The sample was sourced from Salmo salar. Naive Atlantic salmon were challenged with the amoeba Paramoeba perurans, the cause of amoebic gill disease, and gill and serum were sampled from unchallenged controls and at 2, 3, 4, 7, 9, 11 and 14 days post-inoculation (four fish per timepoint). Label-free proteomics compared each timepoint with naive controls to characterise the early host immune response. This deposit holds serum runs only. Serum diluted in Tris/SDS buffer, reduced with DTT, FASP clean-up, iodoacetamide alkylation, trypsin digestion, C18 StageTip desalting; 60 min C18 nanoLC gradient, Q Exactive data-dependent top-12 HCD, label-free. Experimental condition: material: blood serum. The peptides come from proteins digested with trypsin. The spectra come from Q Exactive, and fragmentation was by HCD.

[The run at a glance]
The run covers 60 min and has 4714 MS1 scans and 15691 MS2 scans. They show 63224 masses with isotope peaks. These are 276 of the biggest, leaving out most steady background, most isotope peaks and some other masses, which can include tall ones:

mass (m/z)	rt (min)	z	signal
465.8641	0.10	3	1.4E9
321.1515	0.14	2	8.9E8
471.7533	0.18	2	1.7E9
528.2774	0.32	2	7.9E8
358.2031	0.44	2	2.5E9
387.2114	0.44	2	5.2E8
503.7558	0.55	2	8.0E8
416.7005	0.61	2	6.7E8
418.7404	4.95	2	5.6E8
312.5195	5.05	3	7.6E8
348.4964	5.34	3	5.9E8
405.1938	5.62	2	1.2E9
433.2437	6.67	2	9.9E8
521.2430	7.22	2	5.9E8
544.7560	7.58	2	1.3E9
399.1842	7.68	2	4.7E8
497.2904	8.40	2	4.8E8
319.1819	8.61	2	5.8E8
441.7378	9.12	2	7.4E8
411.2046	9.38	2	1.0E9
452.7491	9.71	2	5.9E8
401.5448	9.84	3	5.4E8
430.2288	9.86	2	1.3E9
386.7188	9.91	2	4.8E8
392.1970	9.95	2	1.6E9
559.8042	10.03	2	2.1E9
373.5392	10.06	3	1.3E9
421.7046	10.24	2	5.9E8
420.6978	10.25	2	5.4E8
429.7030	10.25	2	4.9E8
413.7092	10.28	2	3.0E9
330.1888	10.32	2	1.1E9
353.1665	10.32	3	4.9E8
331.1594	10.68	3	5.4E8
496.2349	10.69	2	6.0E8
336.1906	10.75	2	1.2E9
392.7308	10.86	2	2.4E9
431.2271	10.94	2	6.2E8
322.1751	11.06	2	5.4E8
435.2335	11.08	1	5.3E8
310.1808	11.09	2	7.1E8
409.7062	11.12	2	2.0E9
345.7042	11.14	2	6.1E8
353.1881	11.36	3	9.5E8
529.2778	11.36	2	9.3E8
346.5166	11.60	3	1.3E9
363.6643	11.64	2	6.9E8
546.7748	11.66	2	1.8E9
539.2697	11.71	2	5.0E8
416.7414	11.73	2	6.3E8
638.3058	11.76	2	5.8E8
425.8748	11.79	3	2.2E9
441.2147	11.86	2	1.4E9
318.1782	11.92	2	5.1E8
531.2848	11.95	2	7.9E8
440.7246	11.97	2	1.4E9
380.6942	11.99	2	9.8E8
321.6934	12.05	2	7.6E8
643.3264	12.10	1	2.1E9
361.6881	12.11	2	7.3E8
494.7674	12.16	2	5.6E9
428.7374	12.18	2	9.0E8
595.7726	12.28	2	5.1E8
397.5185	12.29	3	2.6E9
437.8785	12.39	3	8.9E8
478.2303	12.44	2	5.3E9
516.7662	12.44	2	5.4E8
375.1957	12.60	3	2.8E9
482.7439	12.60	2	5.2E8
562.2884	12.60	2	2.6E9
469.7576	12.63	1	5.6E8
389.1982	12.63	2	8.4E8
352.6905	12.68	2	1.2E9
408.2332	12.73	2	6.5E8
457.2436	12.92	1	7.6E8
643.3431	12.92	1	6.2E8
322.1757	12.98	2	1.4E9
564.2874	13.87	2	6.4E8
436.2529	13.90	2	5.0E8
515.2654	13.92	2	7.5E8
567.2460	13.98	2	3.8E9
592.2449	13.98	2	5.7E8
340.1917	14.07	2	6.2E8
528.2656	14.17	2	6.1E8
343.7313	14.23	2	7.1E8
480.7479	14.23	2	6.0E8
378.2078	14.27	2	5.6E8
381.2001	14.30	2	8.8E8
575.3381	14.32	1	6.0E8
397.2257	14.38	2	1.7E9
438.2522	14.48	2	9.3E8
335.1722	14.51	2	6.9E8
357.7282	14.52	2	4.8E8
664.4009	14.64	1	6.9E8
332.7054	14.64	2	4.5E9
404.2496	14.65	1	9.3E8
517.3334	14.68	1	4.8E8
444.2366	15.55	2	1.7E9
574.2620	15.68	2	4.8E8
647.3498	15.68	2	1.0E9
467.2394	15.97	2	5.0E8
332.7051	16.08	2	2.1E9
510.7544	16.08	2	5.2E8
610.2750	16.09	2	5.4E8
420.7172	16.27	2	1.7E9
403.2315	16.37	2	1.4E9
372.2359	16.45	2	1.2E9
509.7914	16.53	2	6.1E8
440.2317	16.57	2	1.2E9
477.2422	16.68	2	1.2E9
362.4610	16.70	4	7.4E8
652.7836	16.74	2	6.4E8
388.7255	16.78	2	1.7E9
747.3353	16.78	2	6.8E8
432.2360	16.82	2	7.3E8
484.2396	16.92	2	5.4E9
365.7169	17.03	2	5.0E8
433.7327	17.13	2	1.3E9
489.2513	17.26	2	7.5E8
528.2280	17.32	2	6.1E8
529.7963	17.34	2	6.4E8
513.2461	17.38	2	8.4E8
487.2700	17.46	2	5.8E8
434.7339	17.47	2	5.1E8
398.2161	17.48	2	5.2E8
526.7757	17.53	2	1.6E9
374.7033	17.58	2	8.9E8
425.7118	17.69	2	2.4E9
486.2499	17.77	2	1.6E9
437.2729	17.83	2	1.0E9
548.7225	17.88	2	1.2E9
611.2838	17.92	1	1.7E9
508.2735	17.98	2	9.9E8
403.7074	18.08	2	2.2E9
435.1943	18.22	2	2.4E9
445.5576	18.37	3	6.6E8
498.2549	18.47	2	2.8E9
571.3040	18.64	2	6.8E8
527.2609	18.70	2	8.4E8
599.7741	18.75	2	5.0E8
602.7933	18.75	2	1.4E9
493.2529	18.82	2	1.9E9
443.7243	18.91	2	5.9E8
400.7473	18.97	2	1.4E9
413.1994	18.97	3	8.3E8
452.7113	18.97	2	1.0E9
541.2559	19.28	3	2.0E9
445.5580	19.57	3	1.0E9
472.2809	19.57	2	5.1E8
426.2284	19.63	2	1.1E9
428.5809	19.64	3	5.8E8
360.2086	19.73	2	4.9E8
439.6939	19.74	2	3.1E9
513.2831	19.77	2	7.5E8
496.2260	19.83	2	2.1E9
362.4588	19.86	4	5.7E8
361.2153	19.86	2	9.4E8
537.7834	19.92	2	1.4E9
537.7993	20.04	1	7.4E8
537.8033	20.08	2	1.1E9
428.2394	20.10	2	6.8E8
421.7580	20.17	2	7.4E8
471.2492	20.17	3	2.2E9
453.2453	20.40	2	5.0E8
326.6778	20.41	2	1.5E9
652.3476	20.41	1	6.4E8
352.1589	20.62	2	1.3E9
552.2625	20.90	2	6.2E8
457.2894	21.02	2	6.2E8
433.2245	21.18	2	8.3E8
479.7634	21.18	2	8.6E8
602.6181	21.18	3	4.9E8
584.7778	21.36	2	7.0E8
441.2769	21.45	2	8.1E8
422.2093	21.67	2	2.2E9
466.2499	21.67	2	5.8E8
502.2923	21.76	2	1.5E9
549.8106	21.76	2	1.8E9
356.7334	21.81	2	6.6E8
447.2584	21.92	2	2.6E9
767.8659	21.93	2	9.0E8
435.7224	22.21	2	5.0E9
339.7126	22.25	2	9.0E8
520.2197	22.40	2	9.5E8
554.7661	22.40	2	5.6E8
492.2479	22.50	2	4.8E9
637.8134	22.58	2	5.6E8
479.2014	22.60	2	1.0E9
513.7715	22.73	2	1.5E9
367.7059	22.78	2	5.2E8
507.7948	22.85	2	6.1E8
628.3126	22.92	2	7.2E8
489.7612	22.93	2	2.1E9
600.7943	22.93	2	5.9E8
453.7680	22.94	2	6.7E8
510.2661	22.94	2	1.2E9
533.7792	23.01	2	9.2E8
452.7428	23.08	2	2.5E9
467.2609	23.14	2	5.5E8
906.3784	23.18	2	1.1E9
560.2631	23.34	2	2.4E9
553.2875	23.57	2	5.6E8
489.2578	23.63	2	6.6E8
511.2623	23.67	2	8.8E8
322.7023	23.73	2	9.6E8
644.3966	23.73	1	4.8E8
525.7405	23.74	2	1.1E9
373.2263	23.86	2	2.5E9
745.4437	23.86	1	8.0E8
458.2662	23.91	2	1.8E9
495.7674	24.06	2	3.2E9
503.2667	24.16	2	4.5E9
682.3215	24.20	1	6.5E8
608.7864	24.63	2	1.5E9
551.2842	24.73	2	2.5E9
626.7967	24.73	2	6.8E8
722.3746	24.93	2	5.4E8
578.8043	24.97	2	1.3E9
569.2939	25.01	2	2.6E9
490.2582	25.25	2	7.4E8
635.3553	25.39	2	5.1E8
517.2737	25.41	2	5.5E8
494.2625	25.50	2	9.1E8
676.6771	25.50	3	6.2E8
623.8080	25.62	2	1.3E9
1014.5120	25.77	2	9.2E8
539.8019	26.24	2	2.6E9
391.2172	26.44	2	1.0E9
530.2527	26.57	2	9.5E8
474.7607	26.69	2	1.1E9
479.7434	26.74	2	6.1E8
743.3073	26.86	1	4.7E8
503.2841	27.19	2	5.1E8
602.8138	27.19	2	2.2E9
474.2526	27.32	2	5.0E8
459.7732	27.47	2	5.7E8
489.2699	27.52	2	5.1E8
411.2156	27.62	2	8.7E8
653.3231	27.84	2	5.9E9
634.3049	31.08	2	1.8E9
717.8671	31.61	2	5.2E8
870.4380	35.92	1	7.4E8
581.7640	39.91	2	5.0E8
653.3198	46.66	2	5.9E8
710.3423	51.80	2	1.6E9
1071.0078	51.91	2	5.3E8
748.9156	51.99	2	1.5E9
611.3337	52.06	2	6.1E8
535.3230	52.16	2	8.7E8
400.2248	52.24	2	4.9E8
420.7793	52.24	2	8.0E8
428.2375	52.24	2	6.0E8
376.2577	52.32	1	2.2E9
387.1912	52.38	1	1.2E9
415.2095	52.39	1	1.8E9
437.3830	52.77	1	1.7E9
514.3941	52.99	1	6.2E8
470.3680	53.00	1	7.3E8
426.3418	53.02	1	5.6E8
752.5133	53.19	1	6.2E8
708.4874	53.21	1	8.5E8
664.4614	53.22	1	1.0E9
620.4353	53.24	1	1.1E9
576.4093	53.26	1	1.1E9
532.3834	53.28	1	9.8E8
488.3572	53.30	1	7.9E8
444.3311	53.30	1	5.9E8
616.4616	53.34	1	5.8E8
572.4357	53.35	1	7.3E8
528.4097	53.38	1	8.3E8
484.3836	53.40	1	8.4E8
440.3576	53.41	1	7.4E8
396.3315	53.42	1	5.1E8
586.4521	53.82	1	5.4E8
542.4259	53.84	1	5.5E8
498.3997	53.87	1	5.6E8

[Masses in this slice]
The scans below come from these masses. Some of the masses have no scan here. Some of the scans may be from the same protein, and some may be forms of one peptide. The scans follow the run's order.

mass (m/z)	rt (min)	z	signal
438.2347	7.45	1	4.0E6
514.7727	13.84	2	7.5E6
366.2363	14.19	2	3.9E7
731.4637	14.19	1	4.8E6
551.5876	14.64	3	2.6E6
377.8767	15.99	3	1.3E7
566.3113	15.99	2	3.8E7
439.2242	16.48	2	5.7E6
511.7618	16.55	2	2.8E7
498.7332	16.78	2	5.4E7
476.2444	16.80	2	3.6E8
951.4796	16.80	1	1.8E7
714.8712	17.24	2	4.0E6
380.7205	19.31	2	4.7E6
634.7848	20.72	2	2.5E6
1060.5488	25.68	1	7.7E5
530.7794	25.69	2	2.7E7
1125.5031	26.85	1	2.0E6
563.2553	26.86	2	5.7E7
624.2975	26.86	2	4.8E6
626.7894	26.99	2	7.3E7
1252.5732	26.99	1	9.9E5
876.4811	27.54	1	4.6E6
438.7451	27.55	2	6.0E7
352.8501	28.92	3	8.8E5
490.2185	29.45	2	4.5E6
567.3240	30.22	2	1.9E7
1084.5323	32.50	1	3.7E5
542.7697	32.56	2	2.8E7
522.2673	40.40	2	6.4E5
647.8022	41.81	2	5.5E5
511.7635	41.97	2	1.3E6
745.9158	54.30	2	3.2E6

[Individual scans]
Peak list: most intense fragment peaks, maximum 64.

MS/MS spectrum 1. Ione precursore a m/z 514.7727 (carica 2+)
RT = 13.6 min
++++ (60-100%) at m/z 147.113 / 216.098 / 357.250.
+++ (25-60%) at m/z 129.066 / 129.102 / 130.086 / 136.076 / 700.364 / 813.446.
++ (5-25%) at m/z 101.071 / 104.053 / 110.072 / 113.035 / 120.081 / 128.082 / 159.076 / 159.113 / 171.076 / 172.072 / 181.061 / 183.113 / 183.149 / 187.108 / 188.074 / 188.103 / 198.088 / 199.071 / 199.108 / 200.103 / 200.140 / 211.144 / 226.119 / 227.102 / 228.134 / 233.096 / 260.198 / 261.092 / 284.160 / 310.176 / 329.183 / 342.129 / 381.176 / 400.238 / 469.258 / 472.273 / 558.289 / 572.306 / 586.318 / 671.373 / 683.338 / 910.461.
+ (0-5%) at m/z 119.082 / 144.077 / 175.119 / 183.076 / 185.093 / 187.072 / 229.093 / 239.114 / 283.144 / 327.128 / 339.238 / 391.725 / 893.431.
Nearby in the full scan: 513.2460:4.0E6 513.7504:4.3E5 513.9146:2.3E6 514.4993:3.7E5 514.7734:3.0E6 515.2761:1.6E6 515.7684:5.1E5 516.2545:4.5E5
Sequence: TNLNNDPIK (99%)
What each peak is: 147.113 (y1); 260.198 (y2); 357.250 (y3); 472.273 (y4); 586.318 (y5); 700.364 (y6); 813.446 (y7); 216.098 (b2); 329.183 (b3); 129.102 (y1-H2O); 130.086 (y1-NH3); 339.238 (y3-H2O); 683.338 (y6-NH3); 910.461 (y8-NH3); 198.088 (b2-H2O); 199.071 (b2-NH3); 188.103 (a2); 183.149 (int(PI-CO)); 200.140 (int(NL-CO)); 211.144 (int(PI)); 228.134 (int(NL)); 229.093 (int(NN)); 327.128 (int(NDP))

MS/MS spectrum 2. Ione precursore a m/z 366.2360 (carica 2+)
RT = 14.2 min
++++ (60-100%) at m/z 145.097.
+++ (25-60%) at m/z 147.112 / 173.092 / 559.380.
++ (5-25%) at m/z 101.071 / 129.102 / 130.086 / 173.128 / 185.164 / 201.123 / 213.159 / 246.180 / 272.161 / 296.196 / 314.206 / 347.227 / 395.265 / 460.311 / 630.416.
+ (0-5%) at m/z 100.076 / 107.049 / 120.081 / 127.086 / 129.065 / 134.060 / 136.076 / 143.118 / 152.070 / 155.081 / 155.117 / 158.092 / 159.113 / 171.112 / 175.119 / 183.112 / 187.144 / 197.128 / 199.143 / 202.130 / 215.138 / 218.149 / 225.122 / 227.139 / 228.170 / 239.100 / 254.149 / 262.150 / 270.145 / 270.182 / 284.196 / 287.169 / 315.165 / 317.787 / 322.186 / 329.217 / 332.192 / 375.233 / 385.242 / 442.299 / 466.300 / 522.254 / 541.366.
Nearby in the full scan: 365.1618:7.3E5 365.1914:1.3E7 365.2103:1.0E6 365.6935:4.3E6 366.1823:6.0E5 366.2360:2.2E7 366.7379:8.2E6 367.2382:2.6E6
Sequence: TAVLTVK (99%)
What each peak is: 147.112 (y1); 246.180 (y2); 347.227 (y3); 460.311 (y4); 559.380 (y5); 630.416 (y6); 173.092 (b2); 272.161 (b3); 385.242 (b4); 129.102 (y1-H2O); 130.086 (y1-NH3); 228.170 (y2-H2O); 329.217 (y3-H2O); 442.299 (y4-H2O); 541.366 (y5-H2O); 155.081 (b2-H2O); 254.149 (b3-H2O); 145.097 (a2); 143.118 (int(AV-CO)); 171.112 (int(AV)); 173.128 (int(TV-CO)); 183.112 (int(TV-H2O)); 185.164 (int(VL-CO)); 187.144 (int(LT-CO)); 197.128 (int(LT-H2O)); 201.123 (int(TV)); 213.159 (int(VL)); 215.138 (int(LT)); 284.196 (int(AVL)); 296.196 (int(VLT-H2O)); 314.206 (int(VLT))

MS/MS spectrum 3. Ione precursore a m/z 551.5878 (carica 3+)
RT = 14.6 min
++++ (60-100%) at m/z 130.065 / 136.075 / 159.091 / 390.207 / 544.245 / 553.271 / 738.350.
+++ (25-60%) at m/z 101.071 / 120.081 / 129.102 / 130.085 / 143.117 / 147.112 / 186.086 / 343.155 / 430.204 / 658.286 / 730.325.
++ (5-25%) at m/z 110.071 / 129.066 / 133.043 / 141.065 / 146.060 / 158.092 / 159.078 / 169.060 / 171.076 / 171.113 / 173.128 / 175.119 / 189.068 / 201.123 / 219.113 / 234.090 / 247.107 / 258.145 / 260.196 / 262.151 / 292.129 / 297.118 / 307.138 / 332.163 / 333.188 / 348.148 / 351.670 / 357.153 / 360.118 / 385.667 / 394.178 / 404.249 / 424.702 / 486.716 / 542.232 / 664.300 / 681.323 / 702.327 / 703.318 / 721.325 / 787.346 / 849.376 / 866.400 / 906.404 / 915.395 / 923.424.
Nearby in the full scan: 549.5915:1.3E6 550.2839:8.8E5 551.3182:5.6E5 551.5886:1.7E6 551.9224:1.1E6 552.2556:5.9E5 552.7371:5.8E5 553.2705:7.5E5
Sequence: RTGDNWGQGQYGASR (99%)
What each peak is: 175.119 (y1); 262.151 (y2); 333.188 (y3); 390.207 (y4); 553.271 (y5); 681.323 (y6); 738.350 (y7); 866.400 (y8); 923.424 (y9); 158.092 (b3²⁺); 430.204 (b4); 544.245 (b5); 730.325 (b6); 787.346 (b7); 394.178 (b7²⁺); 915.395 (b8); 486.716 (b9²⁺); 664.300 (y6-NH3); 332.163 (y6-H2O²⁺); 721.325 (y7-NH3); 849.376 (y8-NH3); 424.702 (y8-H2O²⁺); 906.404 (y9-NH3); 357.153 (b6-NH3²⁺); 385.667 (b7-NH3²⁺); 542.232 (b10-NH3²⁺); 702.327 (a6); 129.066 (int(GA)); 141.065 (int(TG-H2O)); 159.078 (int(TG)); 186.086 (int(GQ)); 292.129 (int(QY)); 101.071 (Q immonium); 136.075 (Y immonium); 159.091 (W immonium)

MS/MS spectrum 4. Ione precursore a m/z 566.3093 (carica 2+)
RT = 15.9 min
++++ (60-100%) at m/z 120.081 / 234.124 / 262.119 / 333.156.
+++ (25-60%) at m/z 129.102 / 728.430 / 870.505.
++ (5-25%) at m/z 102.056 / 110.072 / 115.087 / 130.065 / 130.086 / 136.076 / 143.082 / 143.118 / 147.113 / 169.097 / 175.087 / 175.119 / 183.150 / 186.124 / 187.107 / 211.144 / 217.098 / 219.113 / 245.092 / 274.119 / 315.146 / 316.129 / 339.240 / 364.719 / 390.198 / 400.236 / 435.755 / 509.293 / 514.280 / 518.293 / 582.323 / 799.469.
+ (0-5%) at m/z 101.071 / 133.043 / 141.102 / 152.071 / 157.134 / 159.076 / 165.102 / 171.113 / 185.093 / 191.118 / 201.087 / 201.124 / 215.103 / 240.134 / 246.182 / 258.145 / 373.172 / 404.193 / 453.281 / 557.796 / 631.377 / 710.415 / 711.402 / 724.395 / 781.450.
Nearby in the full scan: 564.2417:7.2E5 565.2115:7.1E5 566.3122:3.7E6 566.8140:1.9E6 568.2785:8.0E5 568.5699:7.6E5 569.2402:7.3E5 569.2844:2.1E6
Sequence: NFAAPLKNEK (99%)
What each peak is: 147.113 (y1); 390.198 (y3); 518.293 (y4); 631.377 (y5); 728.430 (y6); 364.719 (y6²⁺); 799.469 (y7); 400.236 (y7²⁺); 870.505 (y8); 435.755 (y8²⁺); 509.293 (y9²⁺); 262.119 (b2); 333.156 (b3); 404.193 (b4); 129.102 (y1-H2O); 130.086 (y1-NH3); 258.145 (y2-H2O); 373.172 (y3-NH3); 710.415 (y6-H2O); 711.402 (y6-NH3); 781.450 (y7-H2O); 245.092 (b2-NH3); 315.146 (b3-H2O); 316.129 (b3-NH3); 234.124 (a2); 557.796 (prec-NH3²⁺); 115.087 (int(AA-CO)); 141.102 (int(AP-CO)); 143.082 (int(AA)); 169.097 (int(AP)); 183.150 (int(PL-CO)); 191.118 (int(FA-CO)); 211.144 (int(PL)); 219.113 (int(FA)); 240.134 (int(AAP)); 339.240 (int(PLK)); 453.281 (int(PLKN)); 582.323 (int(PLKNE)); 102.056 (E immonium); 120.081 (F immonium)

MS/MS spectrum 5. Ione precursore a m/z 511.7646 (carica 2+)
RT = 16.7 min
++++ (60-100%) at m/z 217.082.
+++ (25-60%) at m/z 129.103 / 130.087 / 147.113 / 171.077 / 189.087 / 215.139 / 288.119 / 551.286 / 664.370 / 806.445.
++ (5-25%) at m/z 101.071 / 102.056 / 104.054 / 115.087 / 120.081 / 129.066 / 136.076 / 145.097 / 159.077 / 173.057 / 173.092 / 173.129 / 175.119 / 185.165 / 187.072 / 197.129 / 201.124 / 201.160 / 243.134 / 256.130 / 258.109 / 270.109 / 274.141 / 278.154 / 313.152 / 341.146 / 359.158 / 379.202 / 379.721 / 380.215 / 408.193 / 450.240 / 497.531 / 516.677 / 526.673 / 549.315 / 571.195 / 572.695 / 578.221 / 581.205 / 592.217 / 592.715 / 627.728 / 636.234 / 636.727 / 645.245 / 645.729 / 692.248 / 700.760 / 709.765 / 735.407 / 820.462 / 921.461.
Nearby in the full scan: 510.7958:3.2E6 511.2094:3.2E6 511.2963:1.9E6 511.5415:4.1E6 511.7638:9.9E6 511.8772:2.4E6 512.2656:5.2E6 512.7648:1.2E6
Sequence: TDAAITATMK (99%)
What each peak is: 147.113 (y1); 278.154 (y2); 379.202 (y3); 450.240 (y4); 551.286 (y5); 664.370 (y6); 735.407 (y7); 806.445 (y8); 217.082 (b2); 288.119 (b3); 359.158 (b4); 129.103 (y1-H2O); 130.087 (y1-NH3); 270.109 (b3-H2O); 341.146 (b4-H2O); 189.087 (a2); 145.097 (int(TA-CO)); 159.077 (int(DA-CO)); 173.092 (int(TA)); 187.072 (int(DA)); 197.129 (int(IT-H2O)); 215.139 (int(IT)); 256.130 (int(TAT-H2O)); 258.109 (int(DAA)); 274.141 (int(TAT)); 104.054 (M immonium)

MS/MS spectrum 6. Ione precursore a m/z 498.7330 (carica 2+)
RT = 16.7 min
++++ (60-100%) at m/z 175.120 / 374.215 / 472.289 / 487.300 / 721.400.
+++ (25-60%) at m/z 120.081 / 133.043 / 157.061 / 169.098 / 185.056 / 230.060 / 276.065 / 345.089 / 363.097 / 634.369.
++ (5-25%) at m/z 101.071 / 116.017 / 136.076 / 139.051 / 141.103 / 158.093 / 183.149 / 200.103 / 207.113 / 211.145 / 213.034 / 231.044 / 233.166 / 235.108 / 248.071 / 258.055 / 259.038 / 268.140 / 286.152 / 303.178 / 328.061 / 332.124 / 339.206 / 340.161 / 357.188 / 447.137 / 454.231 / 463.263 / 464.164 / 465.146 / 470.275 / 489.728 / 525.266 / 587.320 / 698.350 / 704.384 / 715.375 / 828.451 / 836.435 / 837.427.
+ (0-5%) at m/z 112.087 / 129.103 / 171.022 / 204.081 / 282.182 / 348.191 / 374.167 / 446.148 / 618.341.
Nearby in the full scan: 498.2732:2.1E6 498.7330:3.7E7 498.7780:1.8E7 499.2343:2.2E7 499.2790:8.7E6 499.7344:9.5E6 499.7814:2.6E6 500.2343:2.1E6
Sequence: C[+57.0215]DSFIAQR (99%)
What each peak is: 175.120 (y1); 303.178 (y2); 374.215 (y3); 487.300 (y4); 634.369 (y5); 721.400 (y6); 836.435 (y7); 276.065 (b2); 363.097 (b3); 158.093 (y1-NH3); 286.152 (y2-NH3); 357.188 (y3-NH3); 470.275 (y4-NH3); 258.055 (b2-H2O); 345.089 (b3-H2O); 133.043 (a1); 248.071 (a2); 489.728 (prec-H2O²⁺); 200.103 (int(AQ)); 207.113 (int(SF-CO)); 235.108 (int(SF)); 348.191 (int(SFI)); 101.071 (Q immonium); 112.087 (R-NH3 immonium); 120.081 (F immonium)
Likely also present: APLQDPVTR/2 at m/z 498.78, with 169.098 (b2); 282.182 (b3); 472.289 (y4); 525.266 (b5); 587.320 (y5); 715.375 (y6)

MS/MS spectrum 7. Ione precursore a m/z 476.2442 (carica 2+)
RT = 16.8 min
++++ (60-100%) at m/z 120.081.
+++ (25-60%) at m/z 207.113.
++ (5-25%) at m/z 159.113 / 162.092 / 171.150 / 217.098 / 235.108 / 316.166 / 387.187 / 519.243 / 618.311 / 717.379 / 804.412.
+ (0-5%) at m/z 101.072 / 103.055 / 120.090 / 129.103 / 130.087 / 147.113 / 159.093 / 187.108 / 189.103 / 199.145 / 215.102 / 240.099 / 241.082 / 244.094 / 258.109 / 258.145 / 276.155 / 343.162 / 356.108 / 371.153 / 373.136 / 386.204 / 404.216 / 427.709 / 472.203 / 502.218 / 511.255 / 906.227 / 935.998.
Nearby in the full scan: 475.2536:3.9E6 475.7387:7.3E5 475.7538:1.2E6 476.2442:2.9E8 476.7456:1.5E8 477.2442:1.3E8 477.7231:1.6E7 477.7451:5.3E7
Sequence: FSVVDQEK (99%)
What each peak is: 147.113 (y1); 276.155 (y2); 404.216 (y3); 519.243 (y4); 618.311 (y5); 717.379 (y6); 804.412 (y7); 235.108 (b2); 129.103 (y1-H2O); 130.087 (y1-NH3); 258.145 (y2-H2O); 386.204 (y3-H2O); 387.187 (y3-NH3); 502.218 (y4-NH3); 217.098 (b2-H2O); 316.166 (b3-H2O); 207.113 (a2); 159.113 (int(SV-CO)); 171.150 (int(VV-CO)); 187.108 (int(SV)); 199.145 (int(VV)); 215.102 (int(VD)); 240.099 (int(QE-H2O)); 244.094 (int(DQ)); 258.109 (int(QE)); 343.162 (int(VDQ)); 373.136 (int(DQE)); 472.203 (int(VDQE)); 101.072 (Q immonium); 120.081 (F immonium)

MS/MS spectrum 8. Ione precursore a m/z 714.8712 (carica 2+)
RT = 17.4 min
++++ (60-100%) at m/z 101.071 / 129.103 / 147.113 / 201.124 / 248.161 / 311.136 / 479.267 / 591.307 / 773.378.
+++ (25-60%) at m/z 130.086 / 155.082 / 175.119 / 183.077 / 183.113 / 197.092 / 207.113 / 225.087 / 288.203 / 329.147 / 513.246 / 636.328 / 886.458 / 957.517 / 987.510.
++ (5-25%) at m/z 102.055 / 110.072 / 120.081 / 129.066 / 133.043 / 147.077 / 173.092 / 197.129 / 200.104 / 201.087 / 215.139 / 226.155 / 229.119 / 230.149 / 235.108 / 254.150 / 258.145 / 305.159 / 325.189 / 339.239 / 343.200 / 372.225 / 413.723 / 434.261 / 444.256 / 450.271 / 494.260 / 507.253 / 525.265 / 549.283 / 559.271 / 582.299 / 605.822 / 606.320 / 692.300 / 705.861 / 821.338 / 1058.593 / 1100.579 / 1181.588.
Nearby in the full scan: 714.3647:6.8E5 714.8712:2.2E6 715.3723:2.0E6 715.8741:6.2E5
Sequence: EAQLTIHSDSVTK (99%)
What each peak is: 147.113 (y1); 248.161 (y2); 434.261 (y4); 549.283 (y5); 636.328 (y6); 773.378 (y7); 886.458 (y8); 987.510 (y9); 494.260 (y9²⁺); 1100.579 (y10); 201.087 (b2); 329.147 (b3); 1181.588 (b11); 129.103 (y1-H2O); 130.086 (y1-NH3); 230.149 (y2-H2O); 605.822 (y11-H2O²⁺); 606.320 (y11-NH3²⁺); 183.077 (b2-H2O); 311.136 (b3-H2O); 525.265 (b5-H2O); 582.299 (b11-H2O²⁺); 102.055 (a1); 173.092 (a2); 705.861 (prec-H2O²⁺); 183.113 (int(VT-H2O)); 197.129 (int(LT-H2O)); 200.104 (int(AQ)); 201.124 (int(VT)); 215.139 (int(LT)); 325.189 (int(QLT-H2O)); 343.200 (int(QLT)); 101.071 (Q immonium); 110.072 (H immonium)

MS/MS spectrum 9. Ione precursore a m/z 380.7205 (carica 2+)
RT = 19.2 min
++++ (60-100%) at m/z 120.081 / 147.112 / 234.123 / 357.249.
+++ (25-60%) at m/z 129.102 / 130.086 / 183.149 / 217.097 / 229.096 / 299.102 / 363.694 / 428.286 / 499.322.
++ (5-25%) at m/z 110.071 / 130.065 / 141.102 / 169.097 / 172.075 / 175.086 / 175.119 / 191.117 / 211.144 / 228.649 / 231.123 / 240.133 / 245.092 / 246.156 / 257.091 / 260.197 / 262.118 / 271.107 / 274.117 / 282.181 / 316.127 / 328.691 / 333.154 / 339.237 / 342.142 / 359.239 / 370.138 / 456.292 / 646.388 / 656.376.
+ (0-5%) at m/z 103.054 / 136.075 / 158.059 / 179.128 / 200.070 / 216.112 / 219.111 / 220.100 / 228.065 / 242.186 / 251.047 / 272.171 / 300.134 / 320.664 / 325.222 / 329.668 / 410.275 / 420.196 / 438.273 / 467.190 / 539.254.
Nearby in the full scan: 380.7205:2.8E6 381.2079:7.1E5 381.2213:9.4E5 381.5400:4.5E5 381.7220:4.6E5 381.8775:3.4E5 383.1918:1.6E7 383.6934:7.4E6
Against scan 4, this peptide measures about 371.18 Da lighter. Recurring here: that scan's b2, b3 and y1. Moved by the same mass: scan 4's y5 to 260.197 (y2 here), y6 to 357.249 (y3 here), y7 to 428.286 (y4 here), y8 to 499.322 (y5 here).
Sequence: NFAAPLK (99%)
What each peak is: 147.112 (y1); 260.197 (y2); 357.249 (y3); 428.286 (y4); 499.322 (y5); 646.388 (y6); 262.118 (b2); 333.154 (b3); 129.102 (y1-H2O); 130.086 (y1-NH3); 242.186 (y2-H2O); 339.237 (y3-H2O); 410.275 (y4-H2O); 245.092 (b2-NH3); 316.127 (b3-NH3); 234.123 (a2); 141.102 (int(AP-CO)); 169.097 (int(AP)); 183.149 (int(PL-CO)); 191.117 (int(FA-CO)); 211.144 (int(PL)); 219.111 (int(FA)); 240.133 (int(AAP)); 282.181 (int(APL)); 120.081 (F immonium)

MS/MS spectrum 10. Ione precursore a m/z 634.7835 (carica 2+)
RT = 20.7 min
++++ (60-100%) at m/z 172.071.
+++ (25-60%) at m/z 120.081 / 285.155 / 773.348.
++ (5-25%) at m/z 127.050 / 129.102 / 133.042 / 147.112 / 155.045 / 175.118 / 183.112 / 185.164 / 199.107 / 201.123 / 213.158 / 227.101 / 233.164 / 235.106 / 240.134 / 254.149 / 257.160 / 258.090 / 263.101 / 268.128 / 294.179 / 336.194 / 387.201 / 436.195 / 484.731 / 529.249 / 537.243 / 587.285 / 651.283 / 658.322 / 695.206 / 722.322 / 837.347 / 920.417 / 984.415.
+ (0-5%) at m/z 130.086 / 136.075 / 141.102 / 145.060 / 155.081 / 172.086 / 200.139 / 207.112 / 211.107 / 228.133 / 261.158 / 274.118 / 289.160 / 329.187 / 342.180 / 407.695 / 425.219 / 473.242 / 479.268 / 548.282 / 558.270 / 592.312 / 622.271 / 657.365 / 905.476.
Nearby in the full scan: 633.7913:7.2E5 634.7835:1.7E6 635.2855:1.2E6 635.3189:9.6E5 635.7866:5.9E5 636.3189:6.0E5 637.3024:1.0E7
Sequence: GNLFDANTM[+15.9949]NR (90%)
What each peak is: 175.118 (y1); 289.160 (y2); 436.195 (y3); 537.243 (y4); 651.283 (y5); 722.322 (y6); 837.347 (y7); 984.415 (y8); 172.071 (b2); 285.155 (b3); 473.242 (y4-CH4SO); 587.285 (y5-CH4SO); 658.322 (y6-CH4SO); 773.348 (y7-CH4SO); 920.417 (y8-CH4SO); 155.045 (b2-NH3); 268.128 (b3-NH3); 257.160 (a3); 200.139 (int(NL-CO)); 228.133 (int(NL)); 233.164 (int(LF-CO)); 235.106 (int(FD-CO)); 261.158 (int(LF)); 263.101 (int(FD)); 120.081 (F immonium)

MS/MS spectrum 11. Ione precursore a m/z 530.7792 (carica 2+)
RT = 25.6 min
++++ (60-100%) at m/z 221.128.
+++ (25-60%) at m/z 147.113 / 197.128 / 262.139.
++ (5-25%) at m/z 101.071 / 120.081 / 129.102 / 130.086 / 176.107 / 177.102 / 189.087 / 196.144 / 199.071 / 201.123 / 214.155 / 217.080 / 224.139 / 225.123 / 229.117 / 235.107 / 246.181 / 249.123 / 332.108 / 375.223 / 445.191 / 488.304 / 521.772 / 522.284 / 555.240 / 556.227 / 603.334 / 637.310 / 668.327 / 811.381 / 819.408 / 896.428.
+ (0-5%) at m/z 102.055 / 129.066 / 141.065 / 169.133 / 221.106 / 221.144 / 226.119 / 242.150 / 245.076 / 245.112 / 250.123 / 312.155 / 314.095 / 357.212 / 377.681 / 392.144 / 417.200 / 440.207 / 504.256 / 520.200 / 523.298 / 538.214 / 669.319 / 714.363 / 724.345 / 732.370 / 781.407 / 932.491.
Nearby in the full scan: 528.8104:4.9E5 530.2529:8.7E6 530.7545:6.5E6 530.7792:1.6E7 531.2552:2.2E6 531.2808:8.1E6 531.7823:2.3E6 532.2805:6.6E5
Sequence: QLSEDILDK (99%)
What each peak is: 147.113 (y1); 262.139 (y2); 375.223 (y3); 488.304 (y4); 603.334 (y5); 732.370 (y6); 819.408 (y7); 932.491 (y8); 242.150 (b2); 129.102 (y1-H2O); 130.086 (y1-NH3); 245.112 (y2-NH3); 357.212 (y3-H2O); 714.363 (y6-H2O); 224.139 (b2-H2O); 225.123 (b2-NH3); 312.155 (b3-NH3); 555.240 (b5-H2O); 556.227 (b5-NH3); 668.327 (b6-H2O); 781.407 (b7-H2O); 896.428 (b8-H2O); 101.071 (a1); 214.155 (a2); 521.772 (prec-H2O²⁺); 189.087 (int(SE-CO)); 199.071 (int(SE-H2O)); 201.123 (int(LS)); 217.080 (int(SE)); 229.117 (int(DI)); 245.076 (int(ED)); 314.095 (int(SED-H2O)); 332.108 (int(SED)); 445.191 (int(LSED)); 102.055 (E immonium)

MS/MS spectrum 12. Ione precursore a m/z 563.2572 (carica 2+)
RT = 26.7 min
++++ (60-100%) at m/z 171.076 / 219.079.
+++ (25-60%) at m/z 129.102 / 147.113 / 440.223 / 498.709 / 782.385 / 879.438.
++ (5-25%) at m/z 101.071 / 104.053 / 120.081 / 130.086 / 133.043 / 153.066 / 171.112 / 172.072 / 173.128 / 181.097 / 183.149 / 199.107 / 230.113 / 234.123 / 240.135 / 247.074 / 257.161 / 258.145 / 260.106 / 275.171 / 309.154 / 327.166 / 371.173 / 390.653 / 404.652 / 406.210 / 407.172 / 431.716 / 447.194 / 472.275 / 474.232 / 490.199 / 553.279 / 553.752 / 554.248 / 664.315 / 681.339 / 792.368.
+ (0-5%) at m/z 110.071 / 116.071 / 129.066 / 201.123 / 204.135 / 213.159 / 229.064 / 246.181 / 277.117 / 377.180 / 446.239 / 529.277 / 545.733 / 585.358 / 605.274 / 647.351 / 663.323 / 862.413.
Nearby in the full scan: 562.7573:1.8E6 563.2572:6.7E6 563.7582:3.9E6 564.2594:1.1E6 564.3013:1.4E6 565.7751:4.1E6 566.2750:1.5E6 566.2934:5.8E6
Sequence: DMPTQFMQK (99%)
What each peak is: 147.113 (y1); 275.171 (y2); 406.210 (y3); 553.279 (y4); 681.339 (y5); 782.385 (y6); 879.438 (y7); 440.223 (y7²⁺); 247.074 (b2); 129.102 (y1-H2O); 130.086 (y1-NH3); 257.161 (y2-H2O); 258.145 (y2-NH3); 664.315 (y5-NH3); 862.413 (y7-NH3); 229.064 (b2-H2O); 219.079 (a2); 554.248 (prec-H2O²⁺); 171.112 (int(PT-CO)); 181.097 (int(PT-H2O)); 199.107 (int(PT)); 230.113 (int(TQ)); 260.106 (int(MQ)); 309.154 (int(PTQ-H2O)); 327.166 (int(PTQ)); 377.180 (int(TQF)); 407.172 (int(QFM)); 474.232 (int(PTQF)); 605.274 (int(PTQFM)); 101.071 (Q immonium); 104.053 (M immonium); 120.081 (F immonium)

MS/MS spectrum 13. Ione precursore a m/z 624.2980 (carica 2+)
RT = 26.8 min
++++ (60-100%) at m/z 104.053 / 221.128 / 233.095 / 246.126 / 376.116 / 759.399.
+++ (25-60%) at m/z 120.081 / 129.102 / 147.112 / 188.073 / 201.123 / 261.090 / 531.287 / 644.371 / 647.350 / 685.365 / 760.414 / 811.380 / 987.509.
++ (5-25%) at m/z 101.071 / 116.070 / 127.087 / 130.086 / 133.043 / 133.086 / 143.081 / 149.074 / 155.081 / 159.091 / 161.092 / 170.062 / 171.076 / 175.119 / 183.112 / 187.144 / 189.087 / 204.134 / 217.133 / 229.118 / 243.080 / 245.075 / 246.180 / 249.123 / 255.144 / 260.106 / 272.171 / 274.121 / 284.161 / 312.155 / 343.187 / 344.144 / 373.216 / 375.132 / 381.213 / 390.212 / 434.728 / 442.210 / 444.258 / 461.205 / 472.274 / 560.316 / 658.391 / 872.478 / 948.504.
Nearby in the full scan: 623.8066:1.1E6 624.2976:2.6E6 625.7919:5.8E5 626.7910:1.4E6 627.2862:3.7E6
Sequence: no peptide assigned

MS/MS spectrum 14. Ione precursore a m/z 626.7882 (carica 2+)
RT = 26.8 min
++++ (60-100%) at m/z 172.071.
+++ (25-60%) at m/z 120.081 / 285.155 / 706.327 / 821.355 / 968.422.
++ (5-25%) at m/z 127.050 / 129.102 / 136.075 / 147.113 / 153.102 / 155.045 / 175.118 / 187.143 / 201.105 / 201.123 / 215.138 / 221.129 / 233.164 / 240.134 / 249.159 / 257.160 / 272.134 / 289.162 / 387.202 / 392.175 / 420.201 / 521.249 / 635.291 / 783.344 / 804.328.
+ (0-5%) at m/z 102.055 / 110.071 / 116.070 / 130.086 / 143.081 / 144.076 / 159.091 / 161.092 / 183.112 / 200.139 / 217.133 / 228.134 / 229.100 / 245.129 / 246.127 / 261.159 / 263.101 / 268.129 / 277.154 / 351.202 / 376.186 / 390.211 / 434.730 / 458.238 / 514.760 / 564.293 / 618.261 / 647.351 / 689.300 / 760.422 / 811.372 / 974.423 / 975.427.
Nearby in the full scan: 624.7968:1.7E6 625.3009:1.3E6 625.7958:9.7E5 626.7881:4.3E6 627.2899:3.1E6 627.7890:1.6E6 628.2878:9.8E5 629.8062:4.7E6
Against scan 10, this peptide measures about 15.99 Da lighter. The peaks in common include that scan's b2, b3, y1 and y2. Moved by the same mass: scan 10's y3 to 420.201, y4 to 521.249, y5 to 635.291, y6 to 706.327, y7 to 821.355.
Sequence: GNLFDANTMNR (99%)
What each peak is: 175.118 (y1); 289.162 (y2); 420.201 (y3); 521.249 (y4); 635.291 (y5); 706.327 (y6); 821.355 (y7); 968.422 (y8); 172.071 (b2); 285.155 (b3); 272.134 (y2-NH3); 618.261 (y5-NH3); 689.300 (y6-NH3); 804.328 (y7-NH3); 155.045 (b2-NH3); 268.129 (b3-NH3); 144.076 (a2); 257.160 (a3); 200.139 (int(NL-CO)); 228.134 (int(NL)); 233.164 (int(LF-CO)); 261.159 (int(LF)); 263.101 (int(FD)); 376.186 (int(LFD)); 120.081 (F immonium)

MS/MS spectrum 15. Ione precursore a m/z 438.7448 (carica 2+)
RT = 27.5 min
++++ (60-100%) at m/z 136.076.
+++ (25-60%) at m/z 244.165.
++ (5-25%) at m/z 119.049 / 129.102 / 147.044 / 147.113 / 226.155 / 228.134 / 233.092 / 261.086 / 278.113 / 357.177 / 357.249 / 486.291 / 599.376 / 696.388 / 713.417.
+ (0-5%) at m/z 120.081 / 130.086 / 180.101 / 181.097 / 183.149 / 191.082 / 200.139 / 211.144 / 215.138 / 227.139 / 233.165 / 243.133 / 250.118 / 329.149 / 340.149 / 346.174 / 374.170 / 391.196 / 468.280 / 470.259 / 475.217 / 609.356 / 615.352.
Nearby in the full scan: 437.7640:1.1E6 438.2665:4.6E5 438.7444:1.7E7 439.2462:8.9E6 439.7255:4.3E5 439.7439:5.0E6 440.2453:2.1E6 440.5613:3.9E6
Sequence: YNIELPK (99%)
What each peak is: 147.113 (y1); 244.165 (y2); 357.249 (y3); 486.291 (y4); 599.376 (y5); 713.417 (y6); 278.113 (b2); 391.196 (b3); 129.102 (y1-H2O); 130.086 (y1-NH3); 226.155 (y2-H2O); 227.139 (y2-NH3); 468.280 (y4-H2O); 696.388 (y6-NH3); 261.086 (b2-NH3); 374.170 (b3-NH3); 250.118 (a2); 183.149 (int(LP-CO)); 200.139 (int(NI-CO)); 211.144 (int(LP)); 215.138 (int(IE-CO)); 228.134 (int(NI)); 243.133 (int(IE)); 357.177 (int(NIE)); 470.259 (int(NIEL)); 136.076 (Y immonium)

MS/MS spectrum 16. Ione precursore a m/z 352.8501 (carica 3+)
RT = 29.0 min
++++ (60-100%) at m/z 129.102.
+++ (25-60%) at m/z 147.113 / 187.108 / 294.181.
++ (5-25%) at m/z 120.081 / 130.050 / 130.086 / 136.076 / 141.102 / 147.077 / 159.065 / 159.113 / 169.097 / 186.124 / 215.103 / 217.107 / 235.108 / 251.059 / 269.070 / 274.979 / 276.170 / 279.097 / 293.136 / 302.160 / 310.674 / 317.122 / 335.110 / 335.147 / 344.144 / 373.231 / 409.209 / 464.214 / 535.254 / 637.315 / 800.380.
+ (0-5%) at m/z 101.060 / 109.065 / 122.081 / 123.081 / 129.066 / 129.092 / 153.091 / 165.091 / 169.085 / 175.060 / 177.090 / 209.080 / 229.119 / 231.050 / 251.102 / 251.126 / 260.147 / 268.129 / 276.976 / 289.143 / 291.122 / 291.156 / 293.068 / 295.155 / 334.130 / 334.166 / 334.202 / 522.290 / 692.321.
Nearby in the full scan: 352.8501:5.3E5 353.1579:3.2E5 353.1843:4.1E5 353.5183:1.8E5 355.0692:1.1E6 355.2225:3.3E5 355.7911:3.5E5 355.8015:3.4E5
Sequence: AGKYDLDFK (99%)
What each peak is: 147.113 (y1); 294.181 (y2); 409.209 (y3); 522.290 (y4); 637.315 (y5); 800.380 (y6); 129.066 (b2); 535.254 (b5); 268.129 (b5²⁺); 129.102 (y1-H2O); 130.086 (y1-NH3); 276.170 (y2-H2O); 120.081 (b3-H2O²⁺); 344.144 (int(DLD)); 464.214 (int(GKYD)); 136.076 (Y immonium)

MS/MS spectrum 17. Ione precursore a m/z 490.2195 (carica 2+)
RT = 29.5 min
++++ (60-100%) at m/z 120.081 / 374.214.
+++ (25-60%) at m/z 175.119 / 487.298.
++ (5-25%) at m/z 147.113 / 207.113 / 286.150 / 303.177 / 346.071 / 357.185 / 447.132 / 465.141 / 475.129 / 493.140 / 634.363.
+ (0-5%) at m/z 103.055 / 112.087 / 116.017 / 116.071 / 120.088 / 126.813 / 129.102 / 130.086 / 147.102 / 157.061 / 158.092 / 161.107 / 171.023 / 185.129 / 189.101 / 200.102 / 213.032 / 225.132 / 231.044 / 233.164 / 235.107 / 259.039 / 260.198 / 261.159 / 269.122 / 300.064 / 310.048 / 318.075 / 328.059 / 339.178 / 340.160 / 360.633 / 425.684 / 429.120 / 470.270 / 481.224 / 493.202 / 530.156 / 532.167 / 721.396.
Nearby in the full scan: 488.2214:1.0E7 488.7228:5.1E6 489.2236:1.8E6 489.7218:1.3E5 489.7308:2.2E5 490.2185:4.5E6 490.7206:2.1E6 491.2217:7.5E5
Against scan 6, the neutral mass is about 17.03 Da lighter. Shared peaks include that scan's y1, y2, y3, y4, y5 and y6. Moved by the same mass: scan 6's b2 to 259.039, b3 to 346.071.
Sequence: C[+39.9949]DSFIAQR (75%)
What each peak is: 175.119 (y1); 303.177 (y2); 374.214 (y3); 487.298 (y4); 634.363 (y5); 721.396 (y6); 259.039 (b2); 346.071 (b3); 493.140 (b4); 158.092 (y1-NH3); 286.150 (y2-NH3); 357.185 (y3-NH3); 470.270 (y4-NH3); 328.059 (b3-H2O); 475.129 (b4-H2O); 116.017 (a1); 231.044 (a2); 318.075 (a3); 465.141 (a4); 185.129 (int(IA)); 200.102 (int(AQ)); 207.113 (int(SF-CO)); 233.164 (int(FI-CO)); 235.107 (int(SF)); 261.159 (int(FI)); 112.087 (R-NH3 immonium); 120.081 (F immonium)

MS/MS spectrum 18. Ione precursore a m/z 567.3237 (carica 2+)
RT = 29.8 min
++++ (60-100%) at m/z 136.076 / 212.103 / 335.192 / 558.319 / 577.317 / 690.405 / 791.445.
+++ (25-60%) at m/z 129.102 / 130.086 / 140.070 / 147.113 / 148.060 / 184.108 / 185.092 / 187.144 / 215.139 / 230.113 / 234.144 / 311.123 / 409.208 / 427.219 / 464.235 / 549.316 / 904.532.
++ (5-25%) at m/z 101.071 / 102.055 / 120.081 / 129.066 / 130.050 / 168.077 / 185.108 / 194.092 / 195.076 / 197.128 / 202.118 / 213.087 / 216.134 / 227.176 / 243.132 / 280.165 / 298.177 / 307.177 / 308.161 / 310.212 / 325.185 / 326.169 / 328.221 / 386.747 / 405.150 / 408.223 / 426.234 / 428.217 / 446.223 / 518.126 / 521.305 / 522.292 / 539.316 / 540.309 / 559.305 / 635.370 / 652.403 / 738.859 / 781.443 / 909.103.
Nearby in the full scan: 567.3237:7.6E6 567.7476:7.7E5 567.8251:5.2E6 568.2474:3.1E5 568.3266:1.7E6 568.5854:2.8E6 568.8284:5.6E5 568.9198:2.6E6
Sequence: QTLTLLETSK (99%)
What each peak is: 147.113 (y1); 234.144 (y2); 335.192 (y3); 464.235 (y4); 577.317 (y5); 690.405 (y6); 791.445 (y7); 904.532 (y8); 230.113 (b2); 129.102 (y1-H2O); 130.086 (y1-NH3); 216.134 (y2-H2O); 446.223 (y4-H2O); 559.305 (y5-H2O); 212.103 (b2-H2O); 213.087 (b2-NH3); 325.185 (b3-H2O); 326.169 (b3-NH3); 426.234 (b4-H2O); 427.219 (b4-NH3); 539.316 (b5-H2O); 652.403 (b6-H2O); 781.443 (b7-H2O); 101.071 (a1); 202.118 (a2); 558.319 (prec-H2O²⁺); 187.144 (int(TL-CO)); 197.128 (int(TL-H2O)); 215.139 (int(TL)); 227.176 (int(LL)); 243.132 (int(LE)); 310.212 (int(LTL-H2O)); 328.221 (int(LTL)); 102.055 (E immonium)

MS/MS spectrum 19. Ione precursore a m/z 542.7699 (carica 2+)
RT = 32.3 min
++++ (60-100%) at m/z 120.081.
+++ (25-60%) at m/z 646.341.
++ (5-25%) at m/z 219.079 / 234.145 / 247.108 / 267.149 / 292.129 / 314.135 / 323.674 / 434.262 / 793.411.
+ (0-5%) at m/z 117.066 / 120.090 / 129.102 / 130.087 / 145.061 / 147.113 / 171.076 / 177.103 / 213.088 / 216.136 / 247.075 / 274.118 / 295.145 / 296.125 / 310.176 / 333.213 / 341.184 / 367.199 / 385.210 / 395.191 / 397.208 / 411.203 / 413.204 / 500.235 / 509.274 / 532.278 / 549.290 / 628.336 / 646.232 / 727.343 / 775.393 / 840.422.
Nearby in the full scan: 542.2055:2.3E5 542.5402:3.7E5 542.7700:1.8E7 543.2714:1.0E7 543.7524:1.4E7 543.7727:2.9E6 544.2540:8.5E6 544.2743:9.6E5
Sequence: SGFFPDTVSK (99%)
What each peak is: 147.113 (y1); 234.145 (y2); 333.213 (y3); 434.262 (y4); 549.290 (y5); 646.341 (y6); 323.674 (y6²⁺); 793.411 (y7); 397.208 (y7²⁺); 145.061 (b2); 292.129 (b3); 129.102 (y1-H2O); 130.087 (y1-NH3); 216.136 (y2-H2O); 628.336 (y6-H2O); 775.393 (y7-H2O); 274.118 (b3-H2O); 117.066 (a2); 213.088 (int(PD)); 267.149 (int(FF-CO)); 295.145 (int(FF)); 296.125 (int(PDT-H2O)); 314.135 (int(PDT)); 413.204 (int(PDTV)); 500.235 (int(PDTVS)); 120.081 (F immonium)

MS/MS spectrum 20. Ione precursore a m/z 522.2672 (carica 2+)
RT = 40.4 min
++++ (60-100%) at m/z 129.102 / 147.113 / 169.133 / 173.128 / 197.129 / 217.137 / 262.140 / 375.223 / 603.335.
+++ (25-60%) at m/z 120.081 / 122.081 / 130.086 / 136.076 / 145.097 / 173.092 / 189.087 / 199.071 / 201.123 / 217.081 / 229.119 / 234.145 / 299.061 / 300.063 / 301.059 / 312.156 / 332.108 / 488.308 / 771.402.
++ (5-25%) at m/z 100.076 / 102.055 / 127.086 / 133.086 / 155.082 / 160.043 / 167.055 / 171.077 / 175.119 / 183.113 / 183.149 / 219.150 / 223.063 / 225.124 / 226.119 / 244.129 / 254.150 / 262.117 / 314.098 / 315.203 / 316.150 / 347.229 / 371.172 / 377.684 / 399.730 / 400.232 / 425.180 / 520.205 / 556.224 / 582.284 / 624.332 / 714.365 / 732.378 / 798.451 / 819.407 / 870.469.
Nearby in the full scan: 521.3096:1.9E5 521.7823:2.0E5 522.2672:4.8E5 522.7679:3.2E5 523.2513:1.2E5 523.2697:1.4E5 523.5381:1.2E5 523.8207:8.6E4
Compared with scan 11, this peptide measures about 17.02 Da lighter. The peaks in common include scan 11's y1, y2, y3, y4, y5, y6 and y7. Shifted by that mass: scan 11's b2 to 225.124.
Sequence: [-17.0265]-QLSEDILDK (99%)
What each peak is: 147.113 (y1); 262.140 (y2); 375.223 (y3); 488.308 (y4); 603.335 (y5); 732.378 (y6); 819.407 (y7); 225.124 (b2); 312.156 (b3); 556.224 (b5); 129.102 (y1-H2O); 130.086 (y1-NH3); 244.129 (y2-H2O); 714.365 (y6-H2O); 197.129 (a2); 314.098 (int(SED-H2O)); 332.108 (int(SED)); 102.055 (E immonium)
Likely also present: ATVFNYLSK/2 at m/z 521.78, with 173.092 (b2); 234.145 (y2); 347.229 (y3); 624.332 (y5); 771.402 (y6); 870.469 (y7)

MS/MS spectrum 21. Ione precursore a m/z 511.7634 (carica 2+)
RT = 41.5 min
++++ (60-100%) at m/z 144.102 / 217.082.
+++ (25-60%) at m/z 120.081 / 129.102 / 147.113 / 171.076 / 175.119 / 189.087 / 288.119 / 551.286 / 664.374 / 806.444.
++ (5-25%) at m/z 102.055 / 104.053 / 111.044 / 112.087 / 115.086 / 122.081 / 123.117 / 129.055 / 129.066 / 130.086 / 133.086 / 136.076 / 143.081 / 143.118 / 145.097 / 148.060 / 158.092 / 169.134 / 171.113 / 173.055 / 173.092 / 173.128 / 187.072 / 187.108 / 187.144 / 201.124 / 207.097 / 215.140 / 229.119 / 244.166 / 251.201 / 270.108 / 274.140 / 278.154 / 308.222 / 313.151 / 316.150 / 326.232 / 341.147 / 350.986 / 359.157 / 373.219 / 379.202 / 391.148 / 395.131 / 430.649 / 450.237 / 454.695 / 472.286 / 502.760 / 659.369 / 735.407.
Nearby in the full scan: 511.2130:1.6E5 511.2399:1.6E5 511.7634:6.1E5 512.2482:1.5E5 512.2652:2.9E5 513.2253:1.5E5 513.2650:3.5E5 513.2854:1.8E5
The same precursor as scan 5, but 25 min later. Recurring here: scan 5's y1, y2, y3, y4, y5, y6, y7 and y8.
Sequence: TDAAITATMK (99%)
What each peak is: 147.113 (y1); 278.154 (y2); 379.202 (y3); 450.237 (y4); 551.286 (y5); 664.374 (y6); 735.407 (y7); 806.444 (y8); 217.082 (b2); 288.119 (b3); 359.157 (b4); 129.102 (y1-H2O); 130.086 (y1-NH3); 270.108 (b3-H2O); 341.147 (b4-H2O); 189.087 (a2); 502.760 (prec-H2O²⁺); 115.086 (int(AA-CO)); 143.081 (int(AA)); 145.097 (int(TA-CO)); 173.092 (int(TA)); 187.072 (int(DA)); 187.144 (int(IT-CO)); 215.140 (int(IT)); 274.140 (int(TAT)); 104.053 (M immonium)

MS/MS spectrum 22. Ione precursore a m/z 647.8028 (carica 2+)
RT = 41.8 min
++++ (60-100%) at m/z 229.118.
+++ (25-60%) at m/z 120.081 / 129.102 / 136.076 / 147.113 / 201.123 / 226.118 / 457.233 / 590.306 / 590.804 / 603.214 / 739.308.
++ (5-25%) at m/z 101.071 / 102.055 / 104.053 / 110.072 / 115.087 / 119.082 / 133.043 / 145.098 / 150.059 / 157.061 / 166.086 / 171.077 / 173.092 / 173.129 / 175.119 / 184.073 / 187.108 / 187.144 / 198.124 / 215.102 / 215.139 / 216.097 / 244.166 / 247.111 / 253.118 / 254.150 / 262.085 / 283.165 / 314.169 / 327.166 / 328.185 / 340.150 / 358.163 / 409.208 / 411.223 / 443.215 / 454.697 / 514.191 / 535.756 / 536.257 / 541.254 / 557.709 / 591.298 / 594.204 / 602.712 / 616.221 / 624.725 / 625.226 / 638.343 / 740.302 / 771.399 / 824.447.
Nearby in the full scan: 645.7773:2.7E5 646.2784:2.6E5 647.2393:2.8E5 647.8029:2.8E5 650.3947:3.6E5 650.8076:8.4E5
Sequence: VEIDVPQTC[+57.0215]SF (99%)
What each peak is: 166.086 (y1); 253.118 (y2); 514.191 (y4); 739.308 (y6); 229.118 (b2); 457.233 (b4); 625.226 (y5-NH3); 201.123 (a2); 327.166 (int(PQT)); 328.185 (int(IDV)); 340.150 (int(EID-H2O)); 358.163 (int(EID)); 101.071 (Q immonium); 102.055 (E immonium); 120.081 (F immonium); 133.043 (C(cam) immonium)

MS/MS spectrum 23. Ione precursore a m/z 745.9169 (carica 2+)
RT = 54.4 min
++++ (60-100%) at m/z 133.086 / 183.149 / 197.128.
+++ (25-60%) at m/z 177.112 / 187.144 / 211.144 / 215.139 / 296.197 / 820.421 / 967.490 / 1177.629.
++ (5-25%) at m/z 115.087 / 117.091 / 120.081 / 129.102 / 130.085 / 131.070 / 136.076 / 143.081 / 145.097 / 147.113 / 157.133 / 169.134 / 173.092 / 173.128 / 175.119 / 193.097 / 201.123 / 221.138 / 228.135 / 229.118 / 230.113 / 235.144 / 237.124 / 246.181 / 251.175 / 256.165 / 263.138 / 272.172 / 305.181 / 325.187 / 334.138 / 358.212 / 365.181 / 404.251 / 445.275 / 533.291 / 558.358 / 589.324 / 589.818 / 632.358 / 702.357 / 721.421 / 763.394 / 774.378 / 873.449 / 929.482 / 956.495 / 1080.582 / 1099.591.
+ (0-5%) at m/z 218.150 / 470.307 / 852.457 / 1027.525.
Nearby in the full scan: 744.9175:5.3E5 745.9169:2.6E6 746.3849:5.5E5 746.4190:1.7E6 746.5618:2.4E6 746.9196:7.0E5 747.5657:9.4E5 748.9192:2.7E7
Sequence: LTVPLFGMVEVSAK (99%)
What each peak is: 147.113 (y1); 218.150 (y2); 305.181 (y3); 404.251 (y4); 533.291 (y5); 632.358 (y6); 763.394 (y7); 820.421 (y8); 967.490 (y9); 1080.582 (y10); 1177.629 (y11); 589.324 (y11²⁺); 215.139 (b2); 129.102 (y1-H2O); 130.085 (y1-NH3); 201.123 (y2-NH3); 197.128 (b2-H2O); 296.197 (b3-H2O); 187.144 (a2); 358.212 (int(PLF)); 120.081 (F immonium)

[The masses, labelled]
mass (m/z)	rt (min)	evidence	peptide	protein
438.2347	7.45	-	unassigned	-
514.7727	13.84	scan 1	TNLNNDPIK	Apolipoprotein B-100 (A0A1S3M854)
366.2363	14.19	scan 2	TAVLTVK	Apolipoprotein B-100 (A0A1S3M854)
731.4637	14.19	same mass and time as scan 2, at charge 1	TAVLTVK	Apolipoprotein B-100 (A0A1S3M854)
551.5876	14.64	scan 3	RTGDNWGQGQYGASR	Leukocyte cell-derived chemotaxin-2 isoform X1 (A0A1S3RSY3)
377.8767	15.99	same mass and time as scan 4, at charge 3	NFAAPLKNEK	Apolipoprotein B-100 (A0A1S3M854)
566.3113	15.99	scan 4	NFAAPLKNEK	Apolipoprotein B-100 (A0A1S3M854)
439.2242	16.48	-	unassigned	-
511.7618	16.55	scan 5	TDAAITATMK	Apolipoprotein B-100 (A0A1S3M854)
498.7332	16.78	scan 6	C[+57.0215]DSFIAQR	Apolipoprotein B-100 (A0A1S3M854)
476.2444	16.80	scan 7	FSVVDQEK	ENO3
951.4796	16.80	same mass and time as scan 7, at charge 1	FSVVDQEK	ENO3
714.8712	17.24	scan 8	EAQLTIHSDSVTK	Apolipoprotein B-100 (A0A1S3M854)
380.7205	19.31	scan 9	NFAAPLK	Apolipoprotein B-100 (A0A1S3M854)
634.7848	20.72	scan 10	GNLFDANTM[+15.9949]NR	Apolipoprotein B-100 (A0A1S3M854)
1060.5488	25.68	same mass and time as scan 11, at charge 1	QLSEDILDK	Apolipoprotein B-100 (A0A1S3M854)
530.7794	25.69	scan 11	QLSEDILDK	Apolipoprotein B-100 (A0A1S3M854)
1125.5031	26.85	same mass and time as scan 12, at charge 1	DMPTQFMQK	Apolipoprotein B-100 (A0A1S3M854)
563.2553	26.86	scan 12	DMPTQFMQK	Apolipoprotein B-100 (A0A1S3M854)
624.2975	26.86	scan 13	unassigned	-
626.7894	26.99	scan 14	GNLFDANTMNR	Apolipoprotein B-100 (A0A1S3M854)
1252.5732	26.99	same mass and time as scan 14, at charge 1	GNLFDANTMNR	Apolipoprotein B-100 (A0A1S3M854)
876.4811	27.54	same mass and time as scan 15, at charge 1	YNIELPK	Apolipoprotein B-100 (A0A1S3M854)
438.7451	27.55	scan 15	YNIELPK	Apolipoprotein B-100 (A0A1S3M854)
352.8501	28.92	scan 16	AGKYDLDFK	ENO3
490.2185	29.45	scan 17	C[+39.9949]DSFIAQR (uncertain)	Apolipoprotein B-100 (A0A1S3M854), if the peptide is right
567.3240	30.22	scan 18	QTLTLLETSK	Apolipoprotein B-100 (A0A1S3M854)
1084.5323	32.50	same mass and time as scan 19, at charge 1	SGFFPDTVSK	Apolipoprotein B-100 (A0A1S3M854)
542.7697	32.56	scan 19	SGFFPDTVSK	Apolipoprotein B-100 (A0A1S3M854)
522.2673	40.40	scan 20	[-17.0265]-QLSEDILDK	Apolipoprotein B-100 (A0A1S3M854)
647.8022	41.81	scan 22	VEIDVPQTC[+57.0215]SF	Apolipoprotein B-100 (A0A1S3M854)
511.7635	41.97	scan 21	TDAAITATMK	Apolipoprotein B-100 (A0A1S3M854)
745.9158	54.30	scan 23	LTVPLFGMVEVSAK	Apolipoprotein B-100 (A0A1S3M854)

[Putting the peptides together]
- Scans 1, 2, 4, 5, 6, 8, 9, 10, 11, 12, 14, 15, 18, 19, 20, 21, 22 and 23: 15 peptides of Apolipoprotein B-100 (LOC106571178, A0A1S3M854). These scans cover residues 72-82, 201-208, 273-282, 703-712, 731-740, 806-814, 1125-1134, 1195-1203, 1327-1340, 1527-1535, 1546-1558, 1697-1707, 2730-2736 and 2809-2815 of its 3313 residues. Scan 17 may belong here too.
- Scans 7 and 16: 2 peptides of Beta-enolase (ENO3, B5DGQ7). These scans cover residues 82-89 and 254-262 of its 434 residues.